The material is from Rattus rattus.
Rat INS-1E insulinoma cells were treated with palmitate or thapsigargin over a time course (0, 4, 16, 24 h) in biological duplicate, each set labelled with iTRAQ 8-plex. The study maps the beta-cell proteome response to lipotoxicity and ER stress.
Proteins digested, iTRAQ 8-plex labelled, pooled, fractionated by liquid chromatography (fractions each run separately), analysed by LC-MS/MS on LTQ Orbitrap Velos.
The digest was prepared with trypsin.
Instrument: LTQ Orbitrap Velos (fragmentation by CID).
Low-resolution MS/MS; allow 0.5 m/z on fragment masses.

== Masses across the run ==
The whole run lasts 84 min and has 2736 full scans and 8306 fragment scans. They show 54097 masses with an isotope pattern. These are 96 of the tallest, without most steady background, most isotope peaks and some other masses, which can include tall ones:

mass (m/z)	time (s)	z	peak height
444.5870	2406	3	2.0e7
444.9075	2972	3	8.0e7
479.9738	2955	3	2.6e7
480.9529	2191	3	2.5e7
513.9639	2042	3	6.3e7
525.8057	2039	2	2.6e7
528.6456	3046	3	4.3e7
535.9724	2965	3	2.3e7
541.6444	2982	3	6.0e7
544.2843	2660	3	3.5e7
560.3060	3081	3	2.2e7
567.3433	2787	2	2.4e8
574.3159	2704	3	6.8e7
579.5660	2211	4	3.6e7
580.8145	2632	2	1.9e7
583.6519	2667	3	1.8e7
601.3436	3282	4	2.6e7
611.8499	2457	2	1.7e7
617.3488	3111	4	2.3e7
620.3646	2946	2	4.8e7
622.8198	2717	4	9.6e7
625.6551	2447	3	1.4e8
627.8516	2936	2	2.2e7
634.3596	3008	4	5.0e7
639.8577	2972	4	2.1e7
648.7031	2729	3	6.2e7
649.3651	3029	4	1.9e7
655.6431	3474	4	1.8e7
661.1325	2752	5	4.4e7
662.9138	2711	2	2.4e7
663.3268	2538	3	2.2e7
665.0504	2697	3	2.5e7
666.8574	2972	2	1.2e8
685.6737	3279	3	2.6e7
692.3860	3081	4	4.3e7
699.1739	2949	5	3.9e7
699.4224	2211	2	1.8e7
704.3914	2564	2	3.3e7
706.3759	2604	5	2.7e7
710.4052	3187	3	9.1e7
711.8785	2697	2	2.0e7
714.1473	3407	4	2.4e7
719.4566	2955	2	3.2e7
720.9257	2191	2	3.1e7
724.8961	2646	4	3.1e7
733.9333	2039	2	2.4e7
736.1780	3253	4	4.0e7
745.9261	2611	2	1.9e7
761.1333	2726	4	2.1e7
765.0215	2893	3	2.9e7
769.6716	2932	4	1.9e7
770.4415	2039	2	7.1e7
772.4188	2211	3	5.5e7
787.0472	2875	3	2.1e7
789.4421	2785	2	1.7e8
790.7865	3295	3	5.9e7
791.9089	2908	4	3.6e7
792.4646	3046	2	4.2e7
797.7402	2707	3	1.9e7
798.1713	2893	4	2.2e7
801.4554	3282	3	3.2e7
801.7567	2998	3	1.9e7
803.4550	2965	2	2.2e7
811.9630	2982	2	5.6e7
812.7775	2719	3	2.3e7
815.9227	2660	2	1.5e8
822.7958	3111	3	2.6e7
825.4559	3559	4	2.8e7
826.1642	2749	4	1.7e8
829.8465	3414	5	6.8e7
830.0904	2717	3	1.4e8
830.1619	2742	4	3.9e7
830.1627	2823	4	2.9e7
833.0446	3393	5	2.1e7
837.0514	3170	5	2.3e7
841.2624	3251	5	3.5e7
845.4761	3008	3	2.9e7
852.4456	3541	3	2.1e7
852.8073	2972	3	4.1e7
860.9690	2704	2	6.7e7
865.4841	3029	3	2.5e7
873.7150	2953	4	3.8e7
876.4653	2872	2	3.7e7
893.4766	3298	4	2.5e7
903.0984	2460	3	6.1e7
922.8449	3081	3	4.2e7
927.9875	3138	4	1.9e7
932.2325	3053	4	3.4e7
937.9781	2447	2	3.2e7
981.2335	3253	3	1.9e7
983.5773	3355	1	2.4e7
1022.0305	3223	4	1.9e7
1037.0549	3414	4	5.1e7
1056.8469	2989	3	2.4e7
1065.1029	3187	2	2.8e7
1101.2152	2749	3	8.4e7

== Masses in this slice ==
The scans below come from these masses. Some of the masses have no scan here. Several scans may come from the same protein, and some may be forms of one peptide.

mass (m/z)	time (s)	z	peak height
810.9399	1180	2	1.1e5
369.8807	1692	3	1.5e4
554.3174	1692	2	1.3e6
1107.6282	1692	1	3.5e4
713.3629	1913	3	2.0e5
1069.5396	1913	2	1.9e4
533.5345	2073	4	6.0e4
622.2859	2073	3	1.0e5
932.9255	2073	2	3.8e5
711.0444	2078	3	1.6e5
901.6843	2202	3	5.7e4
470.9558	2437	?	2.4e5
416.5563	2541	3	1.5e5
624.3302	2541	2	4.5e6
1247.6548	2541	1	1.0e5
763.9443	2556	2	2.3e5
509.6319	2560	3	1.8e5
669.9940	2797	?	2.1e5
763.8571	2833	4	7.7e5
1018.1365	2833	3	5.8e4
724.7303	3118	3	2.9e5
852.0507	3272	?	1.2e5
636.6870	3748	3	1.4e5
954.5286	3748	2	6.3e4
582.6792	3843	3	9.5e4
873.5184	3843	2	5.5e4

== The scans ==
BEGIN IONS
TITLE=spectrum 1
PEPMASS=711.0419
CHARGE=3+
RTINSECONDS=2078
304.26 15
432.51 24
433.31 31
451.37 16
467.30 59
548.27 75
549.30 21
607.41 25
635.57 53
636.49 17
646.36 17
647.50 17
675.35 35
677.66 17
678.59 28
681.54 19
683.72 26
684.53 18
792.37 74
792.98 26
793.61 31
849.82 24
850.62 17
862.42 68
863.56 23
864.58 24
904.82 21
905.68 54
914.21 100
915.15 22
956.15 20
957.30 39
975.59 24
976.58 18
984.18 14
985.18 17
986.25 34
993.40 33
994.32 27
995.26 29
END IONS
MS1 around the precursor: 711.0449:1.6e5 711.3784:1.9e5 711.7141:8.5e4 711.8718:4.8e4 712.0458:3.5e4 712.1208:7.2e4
Peak annotations: y2 +K(itraq8)R = 607.41, y2++ = 304.26, y5 +AGE = 864.58, y8++ +LYE = 635.57, y11++ +AQD = 792.37, y12++ +D = 849.82, b1 +(itraq8)-Q = 433.31, b2 +D = 548.27, b5 +AQD = 862.42, b6 or y6-H2O = 975.59, b2 M+1 = 549.30, b5 M+1 = 863.56
Call: (itraq8)-QDAQDLYEAGEK(itraq8)R
Probability correct: 99%
Source protein: Annexin A4 (Anxa4, P55260, Rattus norvegicus)

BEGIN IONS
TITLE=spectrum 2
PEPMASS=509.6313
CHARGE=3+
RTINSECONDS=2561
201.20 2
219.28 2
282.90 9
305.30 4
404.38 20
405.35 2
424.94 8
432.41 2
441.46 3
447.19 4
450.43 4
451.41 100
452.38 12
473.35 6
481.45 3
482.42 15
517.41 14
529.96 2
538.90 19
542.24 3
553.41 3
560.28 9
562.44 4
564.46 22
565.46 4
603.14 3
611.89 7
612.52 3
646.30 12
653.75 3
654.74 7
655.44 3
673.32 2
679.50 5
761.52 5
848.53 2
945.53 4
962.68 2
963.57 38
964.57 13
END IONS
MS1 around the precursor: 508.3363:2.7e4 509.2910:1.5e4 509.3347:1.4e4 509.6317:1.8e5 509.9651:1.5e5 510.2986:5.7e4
Peak annotations: y1 +K(itraq8) = 451.41, y2 +L = 564.46, y2++ = 282.90, y3 +D = 679.50, y5++ +DS = 441.46, y7++ +LE = 562.44, b1 +(itraq8)-V = 404.38, b2 +L = 517.41, b4 +ED = 761.52, b5 +S = 848.53, b5++ = 424.94, b6 +D = 963.57, b6++ = 482.42, b7++ +L = 538.90, y5-H2O++ = 432.41, y7-H2O++ = 553.41, b6-H2O = 945.53, b6-H2O++ = 473.35, b7-H2O++ = 529.96, b1 M+1 = 405.35, y1 M+1 = 452.38, y2 M+1 = 565.46, b6 M+1 = 964.57
Call: (itraq8)-VLEDSDLK(itraq8)
Probability correct: 99%
Source protein: Endoplasmic reticulum chaperone BiP (Hspa5, P06761, Rattus norvegicus)

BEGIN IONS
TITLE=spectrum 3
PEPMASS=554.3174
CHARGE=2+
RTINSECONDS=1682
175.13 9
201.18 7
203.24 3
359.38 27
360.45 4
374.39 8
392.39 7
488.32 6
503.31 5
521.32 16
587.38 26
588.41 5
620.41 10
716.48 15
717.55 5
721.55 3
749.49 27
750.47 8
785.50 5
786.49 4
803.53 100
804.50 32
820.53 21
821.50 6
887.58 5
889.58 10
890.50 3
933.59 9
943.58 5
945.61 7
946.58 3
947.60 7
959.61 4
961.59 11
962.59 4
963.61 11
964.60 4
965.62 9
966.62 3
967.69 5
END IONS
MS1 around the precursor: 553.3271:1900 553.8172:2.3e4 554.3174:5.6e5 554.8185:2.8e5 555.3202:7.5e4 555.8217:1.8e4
Peak annotations: y1 +R = 175.13, y3 +AL = 359.38, y4 +E = 488.32, y5 +V = 587.38, y6 +E = 716.48, b1 +(itraq8)-S = 392.39, b2 +E = 521.32, b3 +V = 620.41, b4 +E = 749.49, b5 +A = 820.53, b6 +L = 933.59, b2-H2O = 503.31, b5-NH3 = 803.53, a4 = 721.55, y3 M+1 = 360.45, y5 M+1 = 588.41, y6 M+1 = 717.55, b4 M+1 = 750.47, b5-NH3 M+1 = 804.50, b5 M+1 = 821.50
Call: (itraq8)-SEVEALR
Probability correct: 99%
Source protein: Volume-regulated anion channel subunit LRRC8E (Lrrc8e, Q3KRC6, Rattus norvegicus)

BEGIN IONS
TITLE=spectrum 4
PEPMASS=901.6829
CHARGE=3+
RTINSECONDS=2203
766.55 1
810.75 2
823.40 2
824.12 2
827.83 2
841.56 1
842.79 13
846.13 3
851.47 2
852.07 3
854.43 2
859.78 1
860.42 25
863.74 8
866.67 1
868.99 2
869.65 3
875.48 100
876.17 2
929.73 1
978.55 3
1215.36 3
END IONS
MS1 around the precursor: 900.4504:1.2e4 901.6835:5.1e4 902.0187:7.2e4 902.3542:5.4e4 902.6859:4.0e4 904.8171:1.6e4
Peak annotations: no assignments
Call: none found

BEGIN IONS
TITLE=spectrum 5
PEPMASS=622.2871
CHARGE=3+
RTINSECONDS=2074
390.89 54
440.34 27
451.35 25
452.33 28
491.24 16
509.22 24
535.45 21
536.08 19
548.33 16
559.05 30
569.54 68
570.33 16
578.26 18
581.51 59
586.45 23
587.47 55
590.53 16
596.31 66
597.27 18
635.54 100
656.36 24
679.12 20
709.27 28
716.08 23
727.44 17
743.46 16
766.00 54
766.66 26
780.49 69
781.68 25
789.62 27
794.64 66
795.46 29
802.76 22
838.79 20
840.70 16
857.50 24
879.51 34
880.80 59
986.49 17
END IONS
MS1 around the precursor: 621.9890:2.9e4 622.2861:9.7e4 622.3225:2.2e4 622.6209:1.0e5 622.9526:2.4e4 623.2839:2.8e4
Peak annotations: y4 = 509.22, y5 +S = 596.31, y6 +F = 743.46, y7 +N = 857.50, y8 +E = 986.49, b1 +(itraq8)-M(ox) = 452.33, b2 +E = 581.51, b3 +Q = 709.27, b4 +A = 780.49, b5 +V = 879.51, b8++ +ENF = 635.54, b9++ +S = 679.12, b11++ +C(cam)S = 802.76, b12++ +R = 880.80, y4-H2O = 491.24, y5-H2O = 578.26, y5 M+1 = 597.27, b4 M+1 = 781.68
Call: (itraq8)-M(ox)EQAVENFSC(cam)SRS
Probability correct: 99%
Source protein: ATPase family AAA domain-containing protein 2 (Atad2, A0A8I5ZNS1, Rattus norvegicus)

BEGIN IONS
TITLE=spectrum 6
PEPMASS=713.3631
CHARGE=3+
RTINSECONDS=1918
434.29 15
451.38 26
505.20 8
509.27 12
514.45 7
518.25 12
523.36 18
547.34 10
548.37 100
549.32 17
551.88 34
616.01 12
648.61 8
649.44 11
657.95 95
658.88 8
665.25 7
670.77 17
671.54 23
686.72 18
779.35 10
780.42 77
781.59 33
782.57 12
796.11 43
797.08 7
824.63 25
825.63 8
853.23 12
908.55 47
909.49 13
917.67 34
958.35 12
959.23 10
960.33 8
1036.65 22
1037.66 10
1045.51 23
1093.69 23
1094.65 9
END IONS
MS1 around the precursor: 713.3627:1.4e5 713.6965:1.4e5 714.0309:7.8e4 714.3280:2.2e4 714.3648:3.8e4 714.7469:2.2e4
Peak annotations: y1 +K(itraq8) = 451.38, y2 +P = 548.37, y4 +IY = 824.63, y6 +PD = 1036.65, y7 +G = 1093.69, y7++ = 547.34, y8++ +H = 616.01, y12++ = 853.23, b1 +(itraq8)-E = 434.29, b3 +AC(cam) = 665.25, b4 +D = 780.42, b5 +Q = 908.55, b6 +H = 1045.51, b6++ = 523.36, b7++ +G = 551.88, b9++ +PD = 657.95, b11++ +IY = 796.11, b6-H2O++ = 514.45, y2 M+1 = 549.32, b4 M+1 = 781.59, y4 M+1 = 825.63, b5 M+1 = 909.49, y6 M+1 = 1037.66, y7 M+1 = 1094.65
Call: (itraq8)-EAC(cam)DQHGPDIYPK(itraq8)
Probability correct: 99%
Source protein: Oxygen-dependent coproporphyrinogen-III oxidase, mitochondrial (Cpox, Q3B7D0, Rattus norvegicus)

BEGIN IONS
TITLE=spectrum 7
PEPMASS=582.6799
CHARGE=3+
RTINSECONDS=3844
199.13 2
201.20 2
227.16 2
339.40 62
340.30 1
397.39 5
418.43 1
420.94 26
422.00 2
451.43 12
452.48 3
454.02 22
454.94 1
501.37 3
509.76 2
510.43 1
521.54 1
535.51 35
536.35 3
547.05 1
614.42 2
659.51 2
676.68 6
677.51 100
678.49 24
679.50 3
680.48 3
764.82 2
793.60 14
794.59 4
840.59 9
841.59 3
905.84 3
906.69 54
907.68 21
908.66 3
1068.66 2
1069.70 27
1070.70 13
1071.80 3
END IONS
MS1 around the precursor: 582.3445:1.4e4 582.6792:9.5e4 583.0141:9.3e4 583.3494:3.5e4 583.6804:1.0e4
Peak annotations: y1 +K(itraq8) = 451.43, y3 +PE = 677.51, y3++ = 339.40, y4 +Y = 840.59, y4++ = 420.94, b1 +(itraq8)-L = 418.43, b3 +FD = 680.48, b4 +L = 793.60, b4++ = 397.39, b5 +L = 906.69, b5++ = 454.02, b6 +Y = 1069.70, b6++ = 535.51, y1 M+1 = 452.48, y3 M+1 = 678.49, b4 M+1 = 794.59, y4 M+1 = 841.59, b5 M+1 = 907.68, b6 M+1 = 1070.70
Call: (itraq8)-LFDLLYPEK(itraq8)
Probability correct: 95%
Source protein: Mediator of RNA polymerase II transcription subunit 23 (Med23, Q5EB59, Rattus norvegicus)

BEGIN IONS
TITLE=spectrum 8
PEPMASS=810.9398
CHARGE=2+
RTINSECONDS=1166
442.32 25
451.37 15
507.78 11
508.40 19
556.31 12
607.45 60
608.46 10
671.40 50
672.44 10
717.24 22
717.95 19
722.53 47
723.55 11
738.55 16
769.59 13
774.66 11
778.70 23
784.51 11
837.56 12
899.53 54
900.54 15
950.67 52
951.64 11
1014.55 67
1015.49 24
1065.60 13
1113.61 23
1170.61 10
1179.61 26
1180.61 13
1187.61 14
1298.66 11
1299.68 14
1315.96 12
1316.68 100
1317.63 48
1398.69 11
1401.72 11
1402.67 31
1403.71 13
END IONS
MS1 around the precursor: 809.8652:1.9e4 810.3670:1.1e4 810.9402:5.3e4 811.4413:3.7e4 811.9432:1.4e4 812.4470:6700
Peak annotations: y1 +K(itraq8) = 451.37, y2 +G = 508.40, y3 +V = 607.45, y4 +D = 722.53, y5 +D = 837.56, y6 +L = 950.67, y7 +D = 1065.60, y8 +N = 1179.61, b1 +(itraq8)-H = 442.32, b2 +N = 556.31, b3 +D = 671.40, b4 +L = 784.51, b5 +D = 899.53, b6 +D = 1014.55, b6++ = 507.78, b7 +V = 1113.61, b8 +G = 1170.61, y3 M+1 = 608.46, b3 M+1 = 672.44, y4 M+1 = 723.55, b5 M+1 = 900.54, y6 M+1 = 951.64, b6 M+1 = 1015.49, y8 M+1 = 1180.61
Call: (itraq8)-HNDLDDVGK(itraq8)
Probability correct: 99%
Source protein: Alanine--tRNA ligase, cytoplasmic (Aars1, P50475, Rattus norvegicus)

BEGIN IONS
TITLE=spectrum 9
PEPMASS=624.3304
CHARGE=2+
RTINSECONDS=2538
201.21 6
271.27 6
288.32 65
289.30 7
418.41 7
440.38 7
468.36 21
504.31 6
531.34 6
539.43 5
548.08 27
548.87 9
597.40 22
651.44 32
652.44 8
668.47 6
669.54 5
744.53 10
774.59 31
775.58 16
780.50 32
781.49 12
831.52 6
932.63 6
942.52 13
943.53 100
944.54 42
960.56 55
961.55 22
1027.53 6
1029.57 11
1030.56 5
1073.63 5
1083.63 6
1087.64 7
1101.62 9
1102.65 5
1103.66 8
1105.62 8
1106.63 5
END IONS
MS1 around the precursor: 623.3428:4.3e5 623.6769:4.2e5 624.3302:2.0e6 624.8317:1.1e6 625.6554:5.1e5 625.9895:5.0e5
Peak annotations: y2 +IR = 288.32, y4 +SE = 504.31, y5 +F = 651.44, y6 +E = 780.50, b1 +(itraq8)-Y = 468.36, b2 +E = 597.40, b3 +F = 744.53, b4 +S = 831.52, b5 +E = 960.56, b6 +I = 1073.63, y2-NH3 = 271.27, b5-H2O = 942.52, a1 = 440.38, a5 = 932.63, y5 M+1 = 652.44, y6 M+1 = 781.49, b5 M+1 = 961.55
Call: (itraq8)-YEFSEIR
Probability correct: 99%
Source protein: Protein disulfide isomerase Creld2 (Creld2, Q4G063, Rattus norvegicus)

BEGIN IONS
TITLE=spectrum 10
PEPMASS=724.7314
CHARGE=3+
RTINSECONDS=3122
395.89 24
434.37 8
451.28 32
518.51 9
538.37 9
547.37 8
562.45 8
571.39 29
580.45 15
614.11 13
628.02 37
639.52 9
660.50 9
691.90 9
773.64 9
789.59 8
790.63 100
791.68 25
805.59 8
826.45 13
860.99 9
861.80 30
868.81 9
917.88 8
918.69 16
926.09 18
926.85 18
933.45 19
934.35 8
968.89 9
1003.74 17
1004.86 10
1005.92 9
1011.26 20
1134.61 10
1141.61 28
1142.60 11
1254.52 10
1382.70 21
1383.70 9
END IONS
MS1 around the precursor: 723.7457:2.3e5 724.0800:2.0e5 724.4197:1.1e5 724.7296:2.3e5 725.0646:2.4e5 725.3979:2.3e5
Peak annotations: y1 +K(itraq8) = 451.28, y2 +E = 580.45, y4 +PL = 790.63, y4++ = 395.89, y5 +Q = 918.69, b4 = 826.45, b7 +LSD = 1141.61, b7++ = 571.39, b8 +I = 1254.52, b8++ = 628.02, b9 +Q = 1382.70, b9++ = 691.90, b12++ +PLE = 861.80, y1-NH3 = 434.37, b7-H2O++ or y2-H2O = 562.45, y4 M+1 = 791.68, b7 M+1 = 1142.60, b9 M+1 = 1383.70
Call: (itraq8)-C(cam)LTM(ox)LSDIQPLEK(itraq8)
Probability correct: 99%
Source protein: Telomerase protein component 1 (Tep1, O08653, Rattus norvegicus)

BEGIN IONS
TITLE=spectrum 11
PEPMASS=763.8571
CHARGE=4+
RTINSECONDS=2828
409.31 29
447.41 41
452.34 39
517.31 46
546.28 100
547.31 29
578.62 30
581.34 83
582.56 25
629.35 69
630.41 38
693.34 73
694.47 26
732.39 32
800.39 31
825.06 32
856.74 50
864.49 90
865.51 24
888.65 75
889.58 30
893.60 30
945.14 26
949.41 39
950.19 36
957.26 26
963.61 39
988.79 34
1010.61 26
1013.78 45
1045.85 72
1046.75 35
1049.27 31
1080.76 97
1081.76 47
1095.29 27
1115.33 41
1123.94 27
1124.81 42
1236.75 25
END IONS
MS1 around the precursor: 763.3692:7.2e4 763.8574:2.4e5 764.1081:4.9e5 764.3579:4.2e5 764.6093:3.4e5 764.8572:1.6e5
Peak annotations: y3 +YAR = 409.31, y4 +H = 546.28, y5 +M(ox) = 693.34, y7 +SI = 893.60, y7++ = 447.41, y9++ +FD = 578.62, y14++ = 888.65, y15++ +L = 945.14, y16++ +S = 988.79, y17++ +N = 1045.85, y18++ +V = 1095.29, y21++ +PGE = 1236.75, y21+++ = 825.06, b1 +(itraq8)-M(ox) = 452.34, b2 +E = 581.34, b5 +PGE = 864.49, b6 +V = 963.61, b11++ = 732.39, b14++ +RYD = 949.41, b16++ +FD = 1080.76, b17++ +S = 1123.94, y4 M+1 = 547.31, y5 M+1 = 694.47, b5 M+1 = 865.51
Call: (itraq8)-M(ox)EPGEVNSLGERYDFDSIM(ox)HYAR
Probability correct: 99%
Source protein: Metalloendopeptidase (Tll1, D3Z8U5, Rattus norvegicus)

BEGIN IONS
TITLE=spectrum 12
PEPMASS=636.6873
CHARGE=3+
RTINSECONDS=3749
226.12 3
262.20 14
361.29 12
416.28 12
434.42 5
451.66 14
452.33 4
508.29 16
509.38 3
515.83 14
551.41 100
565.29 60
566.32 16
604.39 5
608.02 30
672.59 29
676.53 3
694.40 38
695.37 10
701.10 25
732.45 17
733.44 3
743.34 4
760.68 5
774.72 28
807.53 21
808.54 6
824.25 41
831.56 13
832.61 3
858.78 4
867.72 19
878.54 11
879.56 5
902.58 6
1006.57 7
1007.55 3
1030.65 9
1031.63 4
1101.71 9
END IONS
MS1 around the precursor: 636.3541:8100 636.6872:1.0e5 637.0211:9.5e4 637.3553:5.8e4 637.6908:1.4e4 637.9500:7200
Peak annotations: y2 +SR = 262.20, y3 +V = 361.29, y4 +F = 508.29, y5 +G = 565.29, y6 +E = 694.40, y7 +L = 807.53, y8 +A = 878.54, y9 +Q = 1006.57, b1 +(itraq8)-E = 434.42, b3 +GL = 604.39, b4 +Q = 732.45, b5 +V = 831.56, b5++ = 416.28, b6 +A = 902.58, b7 +Q = 1030.65, b7++ = 515.83, b8 +A = 1101.71, b8++ = 551.41, b9++ +L = 608.02, b10++ +E = 672.59, b11++ +G = 701.10, b12++ +F = 774.72, b13++ +V = 824.25, b14++ +S = 867.72, y6-H2O = 676.53, y4 M+1 = 509.38, y5 M+1 = 566.32, y6 M+1 = 695.37, b4 M+1 = 733.44, y7 M+1 = 808.54, b5 M+1 = 832.61, y8 M+1 = 879.56, y9 M+1 = 1007.55, b7 M+1 = 1031.63
Call: (itraq8)-EGLQVAQALEGFVSR
Probability correct: 99%
Source protein: DNA-directed RNA polymerase (Polrmt, A6K8X9, Rattus norvegicus)

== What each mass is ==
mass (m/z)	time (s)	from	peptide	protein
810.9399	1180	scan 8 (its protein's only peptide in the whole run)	(itraq8)-HNDLDDVGK(itraq8)	Aars1 (rests on one peptide)
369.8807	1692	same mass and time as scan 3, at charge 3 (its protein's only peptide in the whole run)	(itraq8)-SEVEALR	Lrrc8e (rests on one peptide)
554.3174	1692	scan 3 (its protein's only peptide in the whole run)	(itraq8)-SEVEALR	Lrrc8e (rests on one peptide)
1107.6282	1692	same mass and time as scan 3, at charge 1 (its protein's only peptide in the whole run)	(itraq8)-SEVEALR	Lrrc8e (rests on one peptide)
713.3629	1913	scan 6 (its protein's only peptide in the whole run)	(itraq8)-EAC(cam)DQHGPDIYPK(itraq8)	Cpox (rests on one peptide)
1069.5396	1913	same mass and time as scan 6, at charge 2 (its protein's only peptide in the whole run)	(itraq8)-EAC(cam)DQHGPDIYPK(itraq8)	Cpox (rests on one peptide)
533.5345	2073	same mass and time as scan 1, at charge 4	(itraq8)-QDAQDLYEAGEK(itraq8)R	Anxa4
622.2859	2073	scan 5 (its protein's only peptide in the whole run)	(itraq8)-M(ox)EQAVENFSC(cam)SRS	Atad2 (rests on one peptide)
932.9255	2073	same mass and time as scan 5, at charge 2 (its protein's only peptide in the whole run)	(itraq8)-M(ox)EQAVENFSC(cam)SRS	Atad2 (rests on one peptide)
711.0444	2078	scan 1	(itraq8)-QDAQDLYEAGEK(itraq8)R	Anxa4
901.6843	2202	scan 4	not assigned	-
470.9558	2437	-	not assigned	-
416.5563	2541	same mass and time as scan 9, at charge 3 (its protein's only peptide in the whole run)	(itraq8)-YEFSEIR	Creld2 (rests on one peptide)
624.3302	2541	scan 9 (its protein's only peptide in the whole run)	(itraq8)-YEFSEIR	Creld2 (rests on one peptide)
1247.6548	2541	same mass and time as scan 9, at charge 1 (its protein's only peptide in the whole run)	(itraq8)-YEFSEIR	Creld2 (rests on one peptide)
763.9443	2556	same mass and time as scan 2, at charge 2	(itraq8)-VLEDSDLK(itraq8)	Hspa5
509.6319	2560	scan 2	(itraq8)-VLEDSDLK(itraq8)	Hspa5
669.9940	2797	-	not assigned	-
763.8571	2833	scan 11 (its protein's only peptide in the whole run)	(itraq8)-M(ox)EPGEVNSLGERYDFDSIM(ox)HYAR	Tll1 (rests on one peptide)
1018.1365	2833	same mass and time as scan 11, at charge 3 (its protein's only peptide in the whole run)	(itraq8)-M(ox)EPGEVNSLGERYDFDSIM(ox)HYAR	Tll1 (rests on one peptide)
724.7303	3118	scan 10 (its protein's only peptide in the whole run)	(itraq8)-C(cam)LTM(ox)LSDIQPLEK(itraq8)	Tep1 (rests on one peptide)
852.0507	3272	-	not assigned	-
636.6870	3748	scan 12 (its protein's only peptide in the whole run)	(itraq8)-EGLQVAQALEGFVSR	Polrmt (rests on one peptide)
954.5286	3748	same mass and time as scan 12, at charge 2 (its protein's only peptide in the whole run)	(itraq8)-EGLQVAQALEGFVSR	Polrmt (rests on one peptide)
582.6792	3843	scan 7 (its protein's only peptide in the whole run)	(itraq8)-LFDLLYPEK(itraq8)	Med23 (rests on one peptide)
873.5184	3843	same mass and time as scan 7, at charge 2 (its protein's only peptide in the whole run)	(itraq8)-LFDLLYPEK(itraq8)	Med23 (rests on one peptide)